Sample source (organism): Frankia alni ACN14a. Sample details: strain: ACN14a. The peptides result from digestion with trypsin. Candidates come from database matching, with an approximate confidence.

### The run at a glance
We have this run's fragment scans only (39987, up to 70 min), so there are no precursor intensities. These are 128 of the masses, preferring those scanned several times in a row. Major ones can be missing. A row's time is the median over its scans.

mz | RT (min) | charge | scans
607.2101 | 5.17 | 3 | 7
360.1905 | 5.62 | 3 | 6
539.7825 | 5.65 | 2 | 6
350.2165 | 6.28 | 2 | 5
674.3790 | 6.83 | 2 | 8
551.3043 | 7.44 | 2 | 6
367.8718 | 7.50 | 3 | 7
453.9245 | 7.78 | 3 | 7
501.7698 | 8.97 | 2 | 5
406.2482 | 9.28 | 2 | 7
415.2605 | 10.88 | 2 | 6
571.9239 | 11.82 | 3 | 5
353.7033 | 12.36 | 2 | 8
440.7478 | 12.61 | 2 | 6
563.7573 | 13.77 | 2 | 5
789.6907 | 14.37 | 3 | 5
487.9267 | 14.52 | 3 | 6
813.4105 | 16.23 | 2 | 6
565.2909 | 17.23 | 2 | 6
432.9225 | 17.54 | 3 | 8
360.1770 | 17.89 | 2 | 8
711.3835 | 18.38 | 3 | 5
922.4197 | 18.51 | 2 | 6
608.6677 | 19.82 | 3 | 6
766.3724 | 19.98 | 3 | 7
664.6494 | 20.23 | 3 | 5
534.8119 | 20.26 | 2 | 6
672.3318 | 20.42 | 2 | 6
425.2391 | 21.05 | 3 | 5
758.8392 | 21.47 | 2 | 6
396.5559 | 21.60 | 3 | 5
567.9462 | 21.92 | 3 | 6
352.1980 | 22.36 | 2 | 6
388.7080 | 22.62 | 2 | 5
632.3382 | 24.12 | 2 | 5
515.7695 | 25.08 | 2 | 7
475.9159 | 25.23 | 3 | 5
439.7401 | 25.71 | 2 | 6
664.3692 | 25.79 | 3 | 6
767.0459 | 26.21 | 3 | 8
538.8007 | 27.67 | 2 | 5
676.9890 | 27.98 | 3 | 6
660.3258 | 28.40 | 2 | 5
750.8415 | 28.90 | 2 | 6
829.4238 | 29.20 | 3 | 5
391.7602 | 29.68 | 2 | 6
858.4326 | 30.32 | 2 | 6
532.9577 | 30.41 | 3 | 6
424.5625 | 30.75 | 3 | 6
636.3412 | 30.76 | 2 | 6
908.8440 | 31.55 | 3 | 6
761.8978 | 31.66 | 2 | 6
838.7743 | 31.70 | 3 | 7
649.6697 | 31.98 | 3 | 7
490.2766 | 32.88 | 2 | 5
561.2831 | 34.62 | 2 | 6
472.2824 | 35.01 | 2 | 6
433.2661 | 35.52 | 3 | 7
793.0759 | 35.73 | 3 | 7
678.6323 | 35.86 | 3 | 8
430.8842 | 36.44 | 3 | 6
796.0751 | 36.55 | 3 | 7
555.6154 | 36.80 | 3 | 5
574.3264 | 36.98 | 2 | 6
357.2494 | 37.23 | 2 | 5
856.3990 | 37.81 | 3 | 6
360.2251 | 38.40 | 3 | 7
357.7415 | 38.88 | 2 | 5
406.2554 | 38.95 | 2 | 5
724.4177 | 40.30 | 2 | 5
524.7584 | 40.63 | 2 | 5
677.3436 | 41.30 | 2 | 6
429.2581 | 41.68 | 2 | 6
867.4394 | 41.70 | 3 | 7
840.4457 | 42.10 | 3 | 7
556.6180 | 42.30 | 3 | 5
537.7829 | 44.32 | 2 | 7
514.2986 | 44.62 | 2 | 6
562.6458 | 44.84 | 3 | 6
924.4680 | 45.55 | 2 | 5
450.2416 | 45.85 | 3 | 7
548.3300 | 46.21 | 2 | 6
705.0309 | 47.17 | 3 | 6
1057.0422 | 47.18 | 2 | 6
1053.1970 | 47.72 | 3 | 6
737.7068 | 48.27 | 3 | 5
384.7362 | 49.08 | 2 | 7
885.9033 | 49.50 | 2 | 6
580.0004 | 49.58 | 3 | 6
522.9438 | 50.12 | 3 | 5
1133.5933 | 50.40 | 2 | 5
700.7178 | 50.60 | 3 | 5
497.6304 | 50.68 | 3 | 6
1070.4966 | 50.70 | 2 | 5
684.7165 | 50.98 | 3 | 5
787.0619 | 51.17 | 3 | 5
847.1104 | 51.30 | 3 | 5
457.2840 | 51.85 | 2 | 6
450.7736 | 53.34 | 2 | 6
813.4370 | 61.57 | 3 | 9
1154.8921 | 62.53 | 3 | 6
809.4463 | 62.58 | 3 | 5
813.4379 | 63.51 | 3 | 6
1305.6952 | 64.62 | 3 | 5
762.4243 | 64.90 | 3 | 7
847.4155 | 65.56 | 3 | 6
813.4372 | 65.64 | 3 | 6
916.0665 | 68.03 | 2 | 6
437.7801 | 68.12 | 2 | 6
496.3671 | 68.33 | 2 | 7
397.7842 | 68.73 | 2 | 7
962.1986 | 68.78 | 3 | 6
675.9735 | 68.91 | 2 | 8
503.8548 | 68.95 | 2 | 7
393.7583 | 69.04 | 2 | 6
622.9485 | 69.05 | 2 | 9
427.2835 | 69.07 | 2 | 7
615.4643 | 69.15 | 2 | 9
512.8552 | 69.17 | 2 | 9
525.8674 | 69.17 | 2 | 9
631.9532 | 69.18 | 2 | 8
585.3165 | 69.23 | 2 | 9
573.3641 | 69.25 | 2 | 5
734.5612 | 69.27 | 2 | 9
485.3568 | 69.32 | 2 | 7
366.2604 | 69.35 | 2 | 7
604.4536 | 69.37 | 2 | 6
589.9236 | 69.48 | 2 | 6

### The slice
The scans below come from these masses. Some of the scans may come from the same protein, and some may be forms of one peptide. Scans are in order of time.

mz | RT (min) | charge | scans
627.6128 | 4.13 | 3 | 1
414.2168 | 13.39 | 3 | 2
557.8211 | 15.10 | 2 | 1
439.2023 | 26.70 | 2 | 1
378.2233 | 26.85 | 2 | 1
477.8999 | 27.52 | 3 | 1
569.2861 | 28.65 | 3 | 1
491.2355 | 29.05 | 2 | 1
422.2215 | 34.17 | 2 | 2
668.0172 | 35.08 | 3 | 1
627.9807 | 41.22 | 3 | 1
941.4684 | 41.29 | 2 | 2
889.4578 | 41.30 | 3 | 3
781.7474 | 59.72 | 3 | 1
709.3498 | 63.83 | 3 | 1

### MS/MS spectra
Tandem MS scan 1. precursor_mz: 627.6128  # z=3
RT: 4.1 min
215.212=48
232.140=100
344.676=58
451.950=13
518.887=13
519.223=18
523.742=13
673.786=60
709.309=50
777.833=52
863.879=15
Identified fragments: 232.140 [y2], 344.676 [y7(2+)], 523.742 [y11(2+)], 673.786 [y14(2+)], 709.309 [y15(2+)], 777.833 [y16(2+)], 863.879 [y18(2+)]
Call: GPATHAGQDEGGDAGRGDGR - 90%

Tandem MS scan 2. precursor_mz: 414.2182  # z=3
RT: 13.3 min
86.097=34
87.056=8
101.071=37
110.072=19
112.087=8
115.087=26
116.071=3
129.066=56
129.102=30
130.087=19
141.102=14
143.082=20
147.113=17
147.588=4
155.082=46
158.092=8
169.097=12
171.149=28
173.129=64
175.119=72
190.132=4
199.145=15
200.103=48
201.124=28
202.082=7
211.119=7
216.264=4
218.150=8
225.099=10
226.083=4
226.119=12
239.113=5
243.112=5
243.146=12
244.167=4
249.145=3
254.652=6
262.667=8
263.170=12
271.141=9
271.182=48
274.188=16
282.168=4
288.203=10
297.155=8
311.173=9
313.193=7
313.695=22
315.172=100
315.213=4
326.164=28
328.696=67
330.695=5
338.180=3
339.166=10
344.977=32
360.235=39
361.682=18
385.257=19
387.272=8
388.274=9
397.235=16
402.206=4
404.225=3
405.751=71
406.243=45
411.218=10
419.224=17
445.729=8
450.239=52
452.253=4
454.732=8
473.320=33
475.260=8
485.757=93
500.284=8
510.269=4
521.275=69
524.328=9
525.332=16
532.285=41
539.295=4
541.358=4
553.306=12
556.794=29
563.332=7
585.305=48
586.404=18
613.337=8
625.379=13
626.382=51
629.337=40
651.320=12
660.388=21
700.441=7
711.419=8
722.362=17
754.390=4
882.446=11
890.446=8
Identified fragments: 175.119 [y1], 288.203 [y2], 385.257 [y3], 541.358 [y4], 271.182 [y4(2+)], 328.696 [y5(2+)], 450.239 [y8(2+)], 485.757 [y9(2+)], 521.275 [y10(2+)], 556.794 [y11(2+)], 585.305 [y12(2+)], 129.066 [b2], 200.103 [b3], 271.141 [b4], 158.092 [y1-17], 524.328 [y4-17], 262.667 [y4-17(2+)], 754.390 [y6-17], 882.446 [y8-17], 101.071 [a2], 243.146 [a4], 86.097 [imm L/I], 112.087 [imm R-17]
Call: AGAAAGADDRPLR - 99%

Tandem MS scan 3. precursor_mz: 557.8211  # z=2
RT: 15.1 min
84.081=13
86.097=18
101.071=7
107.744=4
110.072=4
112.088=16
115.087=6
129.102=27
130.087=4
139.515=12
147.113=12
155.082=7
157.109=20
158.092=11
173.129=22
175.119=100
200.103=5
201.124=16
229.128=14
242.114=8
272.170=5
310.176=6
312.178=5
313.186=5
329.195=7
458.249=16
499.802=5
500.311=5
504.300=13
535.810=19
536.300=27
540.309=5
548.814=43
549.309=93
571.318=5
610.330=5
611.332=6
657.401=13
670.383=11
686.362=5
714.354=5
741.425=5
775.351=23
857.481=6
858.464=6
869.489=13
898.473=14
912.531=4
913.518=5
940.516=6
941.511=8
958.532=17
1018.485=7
Identified fragments: 175.119 [y1], 657.401 [y6], 857.481 [y8], 958.532 [y9], 329.195 [b3], 571.318 [b5], 670.383 [b6], 741.425 [b7], 869.489 [b8], 940.516 [b9], 157.109 [y1-18], 158.092 [y1-17], 229.128 [y2-17], 941.511 [y9-17], 912.531 [a9], 548.814 [parent-18(2+)], 549.309 [parent-17(2+)], 200.103 [int AQ], 86.097 [imm L/I], 101.071 [imm Q], 112.088 [imm R-17]
Call: RTAELVAQAR - 99%

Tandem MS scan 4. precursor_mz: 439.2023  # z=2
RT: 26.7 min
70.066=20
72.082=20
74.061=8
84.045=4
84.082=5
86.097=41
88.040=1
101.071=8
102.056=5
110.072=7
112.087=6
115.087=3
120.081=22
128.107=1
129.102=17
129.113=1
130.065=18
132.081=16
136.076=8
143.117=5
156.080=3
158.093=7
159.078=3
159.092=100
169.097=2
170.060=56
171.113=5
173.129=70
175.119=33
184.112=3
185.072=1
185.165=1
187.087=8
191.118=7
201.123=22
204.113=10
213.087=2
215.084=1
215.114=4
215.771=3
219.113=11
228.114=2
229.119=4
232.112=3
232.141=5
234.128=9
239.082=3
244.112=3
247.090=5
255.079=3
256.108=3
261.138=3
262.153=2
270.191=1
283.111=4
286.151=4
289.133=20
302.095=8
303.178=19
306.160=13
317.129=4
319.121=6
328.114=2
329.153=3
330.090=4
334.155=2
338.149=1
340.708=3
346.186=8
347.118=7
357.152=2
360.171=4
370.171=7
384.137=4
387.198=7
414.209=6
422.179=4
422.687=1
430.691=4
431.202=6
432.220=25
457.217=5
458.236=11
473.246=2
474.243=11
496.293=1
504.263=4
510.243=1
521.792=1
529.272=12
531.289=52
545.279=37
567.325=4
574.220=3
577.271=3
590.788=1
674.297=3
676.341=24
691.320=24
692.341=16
Identified fragments: 175.119 [y1], 232.141 [y2], 303.178 [y3], 432.220 [y4], 531.289 [y5], 691.320 [y6], 347.118 [b2], 158.093 [y1-17], 215.114 [y2-17], 286.151 [y3-17], 414.209 [y4-18], 674.297 [y6-17], 319.121 [a2], 430.691 [parent-17(2+)], 72.082 [imm V], 84.045 [imm E-18], 102.056 [imm E], 112.087 [imm R-17], 129.113 [imm R], 159.092 [imm W]
Call: WC(+57.02)VEAGR - 99%
Likely interfering peptide: TVFAAPDR/2 at m/z 438.73, with 201.123 [b2], 387.198 [y3], 458.236 [y4], 529.272 [y5], 676.341 [y6]

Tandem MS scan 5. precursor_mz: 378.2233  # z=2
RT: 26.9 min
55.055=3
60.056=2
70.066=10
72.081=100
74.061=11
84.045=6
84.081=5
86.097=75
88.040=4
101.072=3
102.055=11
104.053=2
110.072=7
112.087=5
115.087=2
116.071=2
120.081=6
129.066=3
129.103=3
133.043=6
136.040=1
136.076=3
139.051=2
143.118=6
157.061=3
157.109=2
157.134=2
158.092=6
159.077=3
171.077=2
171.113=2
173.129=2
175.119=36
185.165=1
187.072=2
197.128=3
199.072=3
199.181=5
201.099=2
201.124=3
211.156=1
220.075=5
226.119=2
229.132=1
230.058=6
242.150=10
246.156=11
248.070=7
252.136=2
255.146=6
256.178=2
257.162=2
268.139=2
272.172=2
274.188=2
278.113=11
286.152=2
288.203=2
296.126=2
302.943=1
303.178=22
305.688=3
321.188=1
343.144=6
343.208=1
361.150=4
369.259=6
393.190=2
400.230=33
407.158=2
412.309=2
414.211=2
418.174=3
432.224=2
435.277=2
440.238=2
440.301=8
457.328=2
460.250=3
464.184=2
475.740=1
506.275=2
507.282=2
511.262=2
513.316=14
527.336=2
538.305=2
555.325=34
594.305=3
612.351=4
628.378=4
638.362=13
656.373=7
Identified fragments: no ion series assigned
Call: unassigned

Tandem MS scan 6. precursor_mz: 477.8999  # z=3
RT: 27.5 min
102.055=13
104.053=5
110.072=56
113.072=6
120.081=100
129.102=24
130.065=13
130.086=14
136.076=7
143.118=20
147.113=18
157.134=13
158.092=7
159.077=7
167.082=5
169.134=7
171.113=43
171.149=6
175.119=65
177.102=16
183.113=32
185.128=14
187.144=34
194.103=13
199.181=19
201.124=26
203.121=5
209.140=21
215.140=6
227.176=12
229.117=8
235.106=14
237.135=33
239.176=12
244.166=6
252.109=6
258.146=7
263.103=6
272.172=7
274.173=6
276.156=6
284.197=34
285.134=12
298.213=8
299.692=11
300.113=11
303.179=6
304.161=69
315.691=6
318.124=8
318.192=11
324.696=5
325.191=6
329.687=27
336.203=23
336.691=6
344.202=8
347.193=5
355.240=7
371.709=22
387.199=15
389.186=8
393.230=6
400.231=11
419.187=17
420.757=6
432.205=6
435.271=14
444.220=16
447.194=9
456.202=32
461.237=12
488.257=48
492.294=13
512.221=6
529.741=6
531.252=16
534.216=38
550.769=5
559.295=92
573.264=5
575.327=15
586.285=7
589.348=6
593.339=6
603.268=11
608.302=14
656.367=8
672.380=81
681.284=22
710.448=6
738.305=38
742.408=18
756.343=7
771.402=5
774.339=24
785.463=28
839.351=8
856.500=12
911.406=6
Identified fragments: 175.119 [y1], 304.161 [y2], 419.187 [y3], 534.216 [y4], 681.284 [y5], 738.305 [y6], 839.351 [y7], 237.135 [b2], 336.203 [b3], 435.271 [b4], 492.294 [b5], 593.339 [b6], 158.092 [y1-17], 318.192 [b3-18], 575.327 [b6-18], 209.140 [a2], 258.146 [int VGT], 298.213 [int VVV], 102.055 [imm E], 110.072 [imm H], 120.081 [imm F]
Call: HVVVGTTGFDDER - 99%
Likely interfering peptide: VAILAGQGAR/2 at m/z 478.29, with 171.113 [b2], 284.197 [b3], 303.179 [y3], 488.257 [y5], 559.295 [y6], 672.380 [y7], 785.463 [y8], 856.500 [y9]

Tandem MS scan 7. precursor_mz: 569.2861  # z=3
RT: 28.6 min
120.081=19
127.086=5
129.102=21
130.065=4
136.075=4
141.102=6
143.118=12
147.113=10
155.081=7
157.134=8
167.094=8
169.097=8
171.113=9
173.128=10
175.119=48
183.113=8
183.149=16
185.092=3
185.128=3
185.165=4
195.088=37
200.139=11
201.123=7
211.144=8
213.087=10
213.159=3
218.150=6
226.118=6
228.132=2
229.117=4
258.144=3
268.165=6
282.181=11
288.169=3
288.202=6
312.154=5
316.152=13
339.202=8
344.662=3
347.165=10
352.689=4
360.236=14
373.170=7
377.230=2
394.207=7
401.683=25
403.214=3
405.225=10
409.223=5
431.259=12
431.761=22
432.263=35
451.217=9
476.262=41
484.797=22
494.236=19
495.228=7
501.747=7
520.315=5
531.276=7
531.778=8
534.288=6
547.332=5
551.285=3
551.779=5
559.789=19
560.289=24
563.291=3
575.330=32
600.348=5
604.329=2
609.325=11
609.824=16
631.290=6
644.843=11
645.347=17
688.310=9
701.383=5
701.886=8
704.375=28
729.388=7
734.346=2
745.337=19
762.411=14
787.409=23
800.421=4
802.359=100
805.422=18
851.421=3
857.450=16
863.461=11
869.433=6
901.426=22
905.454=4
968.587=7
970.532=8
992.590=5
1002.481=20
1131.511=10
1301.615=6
Identified fragments: 175.119 [y1], 347.165 [y3], 494.236 [y4], 631.290 [y5], 316.152 [y5(2+)], 688.310 [y6], 344.662 [y6(2+)], 745.337 [y7], 373.170 [y7(2+)], 802.359 [y8], 401.683 [y8(2+)], 901.426 [y9], 451.217 [y9(2+)], 1002.481 [y10], 501.747 [y10(2+)], 1131.511 [y11], 1301.615 [y13], 195.088 [b2], 405.225 [b4], 476.262 [b5], 575.330 [b6], 288.169 [b6(2+)], 704.375 [b7], 352.689 [b7(2+)], 805.422 [b8], 403.214 [b8(2+)], 787.409 [b8-18], 394.207 [b8-18(2+)], 167.094 [a2], 377.230 [a4], 547.332 [a6], 127.086 [int GP-28], 143.118 [int AV-28], 155.081 [int GP], 157.134 [int IA-28], 171.113 [int AV], 173.128 [int TV-28], 183.113 [int TV-18], 183.149 [int PI-28], 185.128 [int IA], 201.123 [int TV], 211.144 [int PI], 229.117 [int VE], 258.144 [int TVG], 268.165 [int GPI], 120.081 [imm F]
Call: HGPIAVETVGGGHFGDR - 99%
Likely interfering peptide: APLGAEAAPSVR/2 at m/z 569.81, with 169.097 [b2], 282.181 [b3], 339.202 [b4], 600.348 [y6], 729.388 [y7], 800.421 [y8], 857.450 [y9], 970.532 [y10]

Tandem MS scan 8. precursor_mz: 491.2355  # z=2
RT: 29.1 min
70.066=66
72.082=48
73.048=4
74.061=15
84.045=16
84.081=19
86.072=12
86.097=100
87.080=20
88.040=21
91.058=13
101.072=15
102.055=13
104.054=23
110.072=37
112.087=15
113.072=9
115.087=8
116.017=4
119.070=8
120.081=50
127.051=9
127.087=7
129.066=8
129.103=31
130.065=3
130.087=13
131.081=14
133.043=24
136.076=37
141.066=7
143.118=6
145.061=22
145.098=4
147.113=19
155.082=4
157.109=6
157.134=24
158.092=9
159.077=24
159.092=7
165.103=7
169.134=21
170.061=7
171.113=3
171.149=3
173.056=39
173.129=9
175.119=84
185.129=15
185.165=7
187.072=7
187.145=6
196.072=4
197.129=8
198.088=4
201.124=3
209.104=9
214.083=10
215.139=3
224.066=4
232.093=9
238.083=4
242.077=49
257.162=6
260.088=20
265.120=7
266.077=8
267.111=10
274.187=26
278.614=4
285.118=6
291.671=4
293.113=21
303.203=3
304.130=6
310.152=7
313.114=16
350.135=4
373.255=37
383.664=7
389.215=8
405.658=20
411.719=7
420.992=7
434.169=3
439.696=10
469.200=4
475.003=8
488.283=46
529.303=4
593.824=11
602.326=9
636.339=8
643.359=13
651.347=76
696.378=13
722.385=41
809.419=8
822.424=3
Identified fragments: 175.119 [y1], 274.187 [y2], 373.255 [y3], 488.283 [y4], 651.347 [y5], 722.385 [y6], 809.419 [y7], 173.056 [b2], 260.088 [b3], 157.109 [y1-18], 158.092 [y1-17], 257.162 [y2-17], 242.077 [b3-18], 313.114 [b4-18], 88.040 [a1], 145.061 [a2], 232.093 [a3], 350.135 [int AYD], 72.082 [imm V], 112.087 [imm R-17], 136.076 [imm Y]
Call: DGSAYDVVR - 99%

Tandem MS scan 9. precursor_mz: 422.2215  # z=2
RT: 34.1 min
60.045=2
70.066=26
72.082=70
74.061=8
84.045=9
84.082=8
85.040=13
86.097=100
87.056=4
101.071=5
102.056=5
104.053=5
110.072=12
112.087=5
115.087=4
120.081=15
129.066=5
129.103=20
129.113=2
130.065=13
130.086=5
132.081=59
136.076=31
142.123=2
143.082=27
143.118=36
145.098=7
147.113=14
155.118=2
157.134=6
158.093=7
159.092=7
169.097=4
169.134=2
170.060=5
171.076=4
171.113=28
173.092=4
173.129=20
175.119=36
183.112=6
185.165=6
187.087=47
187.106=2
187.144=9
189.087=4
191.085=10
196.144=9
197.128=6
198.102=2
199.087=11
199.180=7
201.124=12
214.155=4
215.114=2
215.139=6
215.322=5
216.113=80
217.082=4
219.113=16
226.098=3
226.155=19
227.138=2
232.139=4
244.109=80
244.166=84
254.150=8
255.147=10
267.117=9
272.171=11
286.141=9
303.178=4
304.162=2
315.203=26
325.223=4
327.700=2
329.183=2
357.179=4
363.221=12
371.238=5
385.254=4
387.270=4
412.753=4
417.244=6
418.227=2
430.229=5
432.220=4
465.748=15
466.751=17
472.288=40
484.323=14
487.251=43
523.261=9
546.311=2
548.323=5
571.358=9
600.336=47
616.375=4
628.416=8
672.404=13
Identified fragments: 147.113 [y1], 244.166 [y2], 315.203 [y3], 430.229 [y4], 487.251 [y5], 600.336 [y6], 244.109 [b2], 129.103 [y1-18], 130.086 [y1-17], 226.155 [y2-18], 227.138 [y2-17], 226.098 [b2-18], 216.113 [a2], 286.141 [int LGD], 357.179 [int LGDA], 70.066 [imm P], 84.082 [imm K-17], 86.097 [imm L/I], 159.092 [imm W]
Call: GWLGDAPK - 99%
Likely interfering peptide: VATVSLPR/2 at m/z 421.76, with 171.113 [b2], 175.119 [y1], 272.171 [y2], 385.254 [y3], 472.288 [y4], 571.358 [y5], 672.404 [y6]

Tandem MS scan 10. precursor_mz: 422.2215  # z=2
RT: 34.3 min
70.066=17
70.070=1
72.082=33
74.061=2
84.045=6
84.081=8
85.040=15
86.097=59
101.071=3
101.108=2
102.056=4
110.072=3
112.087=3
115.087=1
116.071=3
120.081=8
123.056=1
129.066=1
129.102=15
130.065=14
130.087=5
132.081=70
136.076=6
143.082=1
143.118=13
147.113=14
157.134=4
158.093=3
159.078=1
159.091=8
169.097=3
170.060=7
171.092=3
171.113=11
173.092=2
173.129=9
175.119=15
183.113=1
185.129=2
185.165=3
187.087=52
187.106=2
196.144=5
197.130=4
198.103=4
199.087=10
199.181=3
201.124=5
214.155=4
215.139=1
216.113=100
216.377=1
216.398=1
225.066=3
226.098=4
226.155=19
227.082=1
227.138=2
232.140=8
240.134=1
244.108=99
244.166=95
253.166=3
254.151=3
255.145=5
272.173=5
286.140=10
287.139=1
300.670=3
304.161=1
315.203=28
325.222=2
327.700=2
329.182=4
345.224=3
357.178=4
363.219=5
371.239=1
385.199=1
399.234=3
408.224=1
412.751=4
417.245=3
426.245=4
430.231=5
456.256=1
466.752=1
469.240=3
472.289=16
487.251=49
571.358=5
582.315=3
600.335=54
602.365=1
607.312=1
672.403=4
The same precursor as scan 9 and at about the same time. The peaks in common include that scan's b2, y1, y2, y3, y4, y5 and y6.
Identified fragments: 147.113 [y1], 244.166 [y2], 315.203 [y3], 430.231 [y4], 487.251 [y5], 600.335 [y6], 300.670 [y6(2+)], 244.108 [b2], 129.102 [y1-18], 130.087 [y1-17], 226.155 [y2-18], 227.138 [y2-17], 469.240 [y5-18], 385.199 [y7-17(2+)], 226.098 [b2-18], 216.113 [a2], 143.118 [int LG-28], 169.097 [int AP], 171.113 [int LG], 286.140 [int LGD], 357.178 [int LGDA], 70.066 [imm P], 84.081 [imm K-17], 86.097 [imm L/I], 101.108 [imm K], 159.091 [imm W]
Call: GWLGDAPK - 99%

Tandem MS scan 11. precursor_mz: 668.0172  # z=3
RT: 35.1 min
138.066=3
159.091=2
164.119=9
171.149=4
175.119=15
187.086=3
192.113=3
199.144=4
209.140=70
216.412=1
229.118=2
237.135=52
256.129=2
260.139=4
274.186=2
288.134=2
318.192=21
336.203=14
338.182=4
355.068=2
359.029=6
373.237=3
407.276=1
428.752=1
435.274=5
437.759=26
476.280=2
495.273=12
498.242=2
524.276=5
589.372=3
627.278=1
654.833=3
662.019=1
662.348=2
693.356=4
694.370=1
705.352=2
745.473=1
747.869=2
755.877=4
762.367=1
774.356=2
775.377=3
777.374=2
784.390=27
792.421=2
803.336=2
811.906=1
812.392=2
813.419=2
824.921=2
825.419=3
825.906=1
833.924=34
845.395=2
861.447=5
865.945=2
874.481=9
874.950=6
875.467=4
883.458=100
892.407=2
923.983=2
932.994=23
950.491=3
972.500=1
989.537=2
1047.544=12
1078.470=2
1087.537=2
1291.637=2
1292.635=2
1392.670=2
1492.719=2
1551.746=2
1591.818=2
Relative to scan 6, this peptide measures about 570.35 Da heavier. Shared peaks include scan 6's b2, b3, b4 and y1. Moved by the same mass: that scan's y3 to 989.537 (y8 here).
Identified fragments: 175.119 [y1], 274.186 [y2], 476.280 [y4], 589.372 [y5], 745.473 [y6], 373.237 [y6(2+)], 437.759 [y7(2+)], 989.537 [y8], 495.273 [y8(2+)], 654.833 [y11(2+)], 705.352 [y12(2+)], 755.877 [y13(2+)], 784.390 [y14(2+)], 833.924 [y15(2+)], 883.458 [y16(2+)], 932.994 [y17(2+)], 237.135 [b2], 336.203 [b3], 435.274 [b4], 428.752 [y7-18(2+)], 1087.537 [y9-17], 1291.637 [y11-17], 1392.670 [y12-17], 775.377 [y14-18(2+)], 824.921 [y15-18(2+)], 874.950 [y16-17(2+)], 923.983 [y17-18(2+)], 318.192 [b3-18], 209.140 [a2], 407.276 [a4], 662.019 [parent-18(3+)], 662.348 [parent-17(3+)], 171.149 [int VV-28], 199.144 [int VV], 825.419 [y15-18(2+) iso1], 1292.635 [y11-17 iso1]
Call: HVVVGTTGFDDERLTTVR - 99%

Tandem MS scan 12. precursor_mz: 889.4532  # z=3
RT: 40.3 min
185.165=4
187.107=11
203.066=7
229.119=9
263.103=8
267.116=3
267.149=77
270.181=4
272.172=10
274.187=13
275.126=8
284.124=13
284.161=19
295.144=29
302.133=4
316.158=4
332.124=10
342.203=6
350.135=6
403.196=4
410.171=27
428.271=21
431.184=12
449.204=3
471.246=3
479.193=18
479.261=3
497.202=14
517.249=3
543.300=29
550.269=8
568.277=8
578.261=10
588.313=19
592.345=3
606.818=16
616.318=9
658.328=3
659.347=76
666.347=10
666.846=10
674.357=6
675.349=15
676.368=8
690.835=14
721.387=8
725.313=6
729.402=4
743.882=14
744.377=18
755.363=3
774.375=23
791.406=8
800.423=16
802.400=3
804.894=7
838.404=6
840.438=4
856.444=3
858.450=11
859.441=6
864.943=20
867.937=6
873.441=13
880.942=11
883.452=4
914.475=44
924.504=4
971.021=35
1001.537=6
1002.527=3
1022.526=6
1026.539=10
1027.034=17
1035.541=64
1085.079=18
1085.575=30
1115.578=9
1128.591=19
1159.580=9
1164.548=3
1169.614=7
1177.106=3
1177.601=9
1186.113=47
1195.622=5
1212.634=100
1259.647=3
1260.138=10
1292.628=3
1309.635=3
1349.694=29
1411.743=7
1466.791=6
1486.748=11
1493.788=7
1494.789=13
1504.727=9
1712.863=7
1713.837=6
Identified fragments: 588.313 [y6], 659.347 [y7], 774.375 [y8], 873.441 [y9], 1001.537 [y10], 1115.578 [y11], 1212.634 [y12], 606.818 [y12(2+)], 1349.694 [y13], 675.349 [y13(2+)], 1486.748 [y14], 743.882 [y14(2+)], 800.423 [y15(2+)], 864.943 [y16(2+)], 914.475 [y17(2+)], 971.021 [y18(2+)], 1035.541 [y19(2+)], 1085.079 [y20(2+)], 1128.591 [y21(2+)], 1186.113 [y22(2+)], 1259.647 [y23(2+)], 295.144 [b2], 410.171 [b3], 497.202 [b4], 725.313 [b6], 838.404 [b7], 1195.622 [y12-17], 666.347 [y13-18(2+)], 791.406 [y15-18(2+)], 1026.539 [y19-18(2+)], 1027.034 [y19-17(2+)], 1177.106 [y22-18(2+)], 1177.601 [y22-17(2+)], 479.193 [b4-18], 578.261 [b5-18], 267.149 [a2], 883.452 [parent-17(3+)], 187.107 [int SV], 203.066 [int DS], 229.119 [int VE], 263.103 [int FD], 275.126 [int HH], 284.124 [int DAP], 302.133 [int DSV], 332.124 [int FDS-18], 342.203 [int VEI], 350.135 [int FDS], 449.204 [int FDSV], 471.246 [int EIVE], 479.261 [int VELH], 517.249 [int ELHH], 666.846 [y13-18(2+) iso1], 744.377 [y14(2+) iso1], 1085.575 [y20(2+) iso1], 1260.138 [y23(2+) iso1]
Call: FFDSVEIVELHHPNKVDAPSGTAR with an M+1 precursor - 99%

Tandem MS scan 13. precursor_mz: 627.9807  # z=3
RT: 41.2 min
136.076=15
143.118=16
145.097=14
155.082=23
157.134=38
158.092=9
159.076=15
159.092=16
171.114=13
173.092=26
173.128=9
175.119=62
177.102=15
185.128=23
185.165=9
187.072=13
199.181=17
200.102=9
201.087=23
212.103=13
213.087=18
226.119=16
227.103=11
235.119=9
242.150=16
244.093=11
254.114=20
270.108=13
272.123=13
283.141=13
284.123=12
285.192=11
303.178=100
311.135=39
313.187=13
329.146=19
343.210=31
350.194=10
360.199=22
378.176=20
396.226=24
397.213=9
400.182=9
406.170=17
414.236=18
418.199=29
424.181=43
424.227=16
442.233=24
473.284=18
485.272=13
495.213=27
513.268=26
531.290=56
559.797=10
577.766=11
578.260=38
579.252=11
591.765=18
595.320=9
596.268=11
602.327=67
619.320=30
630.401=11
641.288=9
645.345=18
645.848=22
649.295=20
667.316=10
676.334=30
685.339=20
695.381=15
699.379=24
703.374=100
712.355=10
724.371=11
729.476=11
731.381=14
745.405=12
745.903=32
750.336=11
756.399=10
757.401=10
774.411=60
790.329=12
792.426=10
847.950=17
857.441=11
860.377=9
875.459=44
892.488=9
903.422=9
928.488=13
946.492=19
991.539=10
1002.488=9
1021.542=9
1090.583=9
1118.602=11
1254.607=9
Identified fragments: 175.119 [y1], 303.178 [y3], 531.290 [y5], 602.327 [y6], 703.374 [y7], 774.411 [y8], 875.459 [y9], 946.492 [y10], 685.339 [y15(2+)], 201.087 [b2], 272.123 [b3], 329.146 [b4], 442.233 [b5], 513.268 [b6], 158.092 [y1-17], 756.399 [y8-18], 857.441 [y9-18], 928.488 [y10-18], 1254.607 [y14-18], 676.334 [y15-18(2+)], 254.114 [b3-18], 311.135 [b4-18], 173.092 [a2], 414.236 [a5], 485.272 [a6], 143.118 [int GL-28], 155.082 [int PG], 157.134 [int LA-28], 159.076 [int DA-28], 171.114 [int GL], 185.128 [int LA], 187.072 [int DA], 200.102 [int AAG], 212.103 [int PGG], 213.087 [int PD], 226.119 [int APG], 242.150 [int AGL], 244.093 [int DGA], 270.108 [int GPD], 283.141 [int APGG], 284.123 [int PDA], 313.187 [int AAGL], 424.181 [int PGGPD]
Call: EAAGLAPGGPDATATALDGAR - 99%

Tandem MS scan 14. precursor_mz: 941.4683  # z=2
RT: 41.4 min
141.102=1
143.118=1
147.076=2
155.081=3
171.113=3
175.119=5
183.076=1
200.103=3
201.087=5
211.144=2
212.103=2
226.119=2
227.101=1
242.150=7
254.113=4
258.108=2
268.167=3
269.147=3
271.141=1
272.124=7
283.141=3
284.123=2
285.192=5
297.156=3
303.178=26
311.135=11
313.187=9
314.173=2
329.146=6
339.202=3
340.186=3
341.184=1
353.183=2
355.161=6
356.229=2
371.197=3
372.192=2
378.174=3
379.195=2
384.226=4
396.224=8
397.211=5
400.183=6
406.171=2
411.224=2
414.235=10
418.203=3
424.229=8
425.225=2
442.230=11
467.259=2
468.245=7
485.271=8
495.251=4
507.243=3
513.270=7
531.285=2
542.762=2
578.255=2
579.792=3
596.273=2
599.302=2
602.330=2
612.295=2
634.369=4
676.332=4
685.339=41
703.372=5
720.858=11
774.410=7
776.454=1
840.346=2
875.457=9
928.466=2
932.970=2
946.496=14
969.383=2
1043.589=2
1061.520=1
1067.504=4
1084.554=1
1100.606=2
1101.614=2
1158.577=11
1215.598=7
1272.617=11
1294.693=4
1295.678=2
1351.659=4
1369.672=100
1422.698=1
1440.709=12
Same neutral mass as scan 13, at another charge and at about the same time. Shared peaks include scan 13's y3, y5, y6, y7, y8, y9, y10 and y15(2+).
Identified fragments: 175.119 [y1], 303.178 [y3], 418.203 [y4], 531.285 [y5], 602.330 [y6], 703.372 [y7], 774.410 [y8], 875.457 [y9], 946.496 [y10], 1061.520 [y11], 1158.577 [y12], 579.792 [y12(2+)], 1215.598 [y13], 1272.617 [y14], 1369.672 [y15], 685.339 [y15(2+)], 1440.709 [y16], 720.858 [y16(2+)], 201.087 [b2], 272.124 [b3], 329.146 [b4], 442.230 [b5], 513.270 [b6], 1351.659 [b16], 599.302 [y13-18(2+)], 676.332 [y15-18(2+)], 1422.698 [y16-18], 183.076 [b2-18], 254.113 [b3-18], 311.135 [b4-18], 414.235 [a5], 485.271 [a6], 143.118 [int GL-28], 155.081 [int PG], 171.113 [int GL], 200.103 [int AAG], 212.103 [int PGG], 226.119 [int APG], 242.150 [int AGL], 283.141 [int APGG], 284.123 [int PDA], 313.187 [int AAGL], 339.202 [int GLAP]
Call: EAAGLAPGGPDATATALDGAR - 99%

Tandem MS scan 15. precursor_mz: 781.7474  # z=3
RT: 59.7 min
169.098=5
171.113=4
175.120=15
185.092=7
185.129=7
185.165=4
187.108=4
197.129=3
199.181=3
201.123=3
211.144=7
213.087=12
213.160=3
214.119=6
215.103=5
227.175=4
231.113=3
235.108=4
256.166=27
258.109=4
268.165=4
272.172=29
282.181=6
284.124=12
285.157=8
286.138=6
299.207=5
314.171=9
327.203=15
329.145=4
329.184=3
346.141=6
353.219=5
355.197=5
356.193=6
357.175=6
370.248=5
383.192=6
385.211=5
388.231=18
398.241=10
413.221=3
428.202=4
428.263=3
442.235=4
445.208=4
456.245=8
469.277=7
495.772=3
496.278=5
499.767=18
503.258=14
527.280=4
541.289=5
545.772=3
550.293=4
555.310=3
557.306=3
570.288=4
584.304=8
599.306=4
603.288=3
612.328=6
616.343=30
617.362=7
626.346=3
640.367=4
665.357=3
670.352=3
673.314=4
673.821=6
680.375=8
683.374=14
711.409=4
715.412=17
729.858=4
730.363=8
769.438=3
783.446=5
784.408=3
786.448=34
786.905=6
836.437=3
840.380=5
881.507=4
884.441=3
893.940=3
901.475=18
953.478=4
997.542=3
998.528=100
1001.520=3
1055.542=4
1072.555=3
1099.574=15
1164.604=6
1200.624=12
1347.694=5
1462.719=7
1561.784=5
Identified fragments: 175.120 [y1], 388.231 [y3], 503.258 [y4], 616.343 [y5], 715.412 [y6], 786.448 [y7], 901.475 [y8], 998.528 [y9], 499.767 [y9(2+)], 1099.574 [y10], 550.293 [y10(2+)], 1200.624 [y11], 1347.694 [y12], 1462.719 [y13], 1561.784 [y14], 256.166 [b3], 327.203 [b4], 398.241 [b5], 469.277 [b6], 584.304 [b7], 683.374 [b8], 881.507 [b10], 385.211 [y7-17(2+)], 884.441 [y8-17], 442.235 [y8-18(2+)], 541.289 [y10-18(2+)], 665.357 [b8-18], 299.207 [a4], 370.248 [a5], 171.113 [int AV], 185.092 [int PD-28], 185.129 [int AL], 185.165 [int VL-28], 187.108 [int DV-28], 213.087 [int PD], 213.160 [int VL], 214.119 [int NV], 215.103 [int DV], 258.109 [int AAD], 284.124 [int PDA], 286.138 [int ADV], 314.171 [int DVV], 329.145 [int DNV], 357.175 [int AADV], 383.192 [int PDAV], 496.278 [int PDAVL]
Call: AALAAADVVVDFTTPDAVLDNVR - 99%

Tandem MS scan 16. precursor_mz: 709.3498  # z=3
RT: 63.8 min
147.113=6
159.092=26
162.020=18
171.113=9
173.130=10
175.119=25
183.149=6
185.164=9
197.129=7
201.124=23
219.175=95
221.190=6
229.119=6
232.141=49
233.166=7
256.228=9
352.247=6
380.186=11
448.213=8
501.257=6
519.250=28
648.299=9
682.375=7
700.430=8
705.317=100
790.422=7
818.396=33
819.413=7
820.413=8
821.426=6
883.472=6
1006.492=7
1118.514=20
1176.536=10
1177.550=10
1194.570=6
Identified fragments: no ion series assigned
Call: unknown

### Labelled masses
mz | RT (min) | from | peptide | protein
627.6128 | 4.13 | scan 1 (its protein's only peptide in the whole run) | GPATHAGQDEGGDAGRGDGR | Integral membrane protein (Q0RD55) (rests on one peptide)
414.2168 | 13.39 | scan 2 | AGAAAGADDRPLR | RNA 2',3'-cyclic phosphodiesterase (Q0RUE1)
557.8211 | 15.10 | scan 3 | RTAELVAQAR | dapB
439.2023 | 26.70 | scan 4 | WC(+57.02)VEAGR | dapB
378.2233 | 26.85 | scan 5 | not assigned | -
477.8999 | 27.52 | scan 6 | HVVVGTTGFDDER | dapB
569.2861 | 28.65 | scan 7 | HGPIAVETVGGGHFGDR | RNA 2',3'-cyclic phosphodiesterase (Q0RUE1)
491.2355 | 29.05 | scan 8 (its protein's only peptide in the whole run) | DGSAYDVVR | DUF4232 domain-containing protein (Q0RKR4) (rests on one peptide)
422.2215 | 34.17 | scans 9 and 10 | GWLGDAPK | dapB
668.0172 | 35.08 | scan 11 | HVVVGTTGFDDERLTTVR | dapB
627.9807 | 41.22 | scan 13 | EAAGLAPGGPDATATALDGAR | dapB
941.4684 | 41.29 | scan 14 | EAAGLAPGGPDATATALDGAR | dapB
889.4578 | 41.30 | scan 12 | FFDSVEIVELHHPNKVDAPSGTAR with an M+1 precursor | dapB
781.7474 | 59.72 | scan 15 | AALAAADVVVDFTTPDAVLDNVR | dapB
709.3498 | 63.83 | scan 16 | not assigned | -

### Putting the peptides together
- Scans 2 and 7: 2 peptides of RNA 2',3'-cyclic phosphodiesterase (FRAAL0119, Q0RUE1). These scans cover residues 64-80 and 133-145 of its 209 residues.
- Scans 3, 4, 6, 9, 10, 11, 12, 13, 14 and 15: 8 peptides of 4-hydroxy-tetrahydrodipicolinate reductase (dapB, Q0RDT3). These scans cover residues 28-83 and 109-163 of its 235 residues.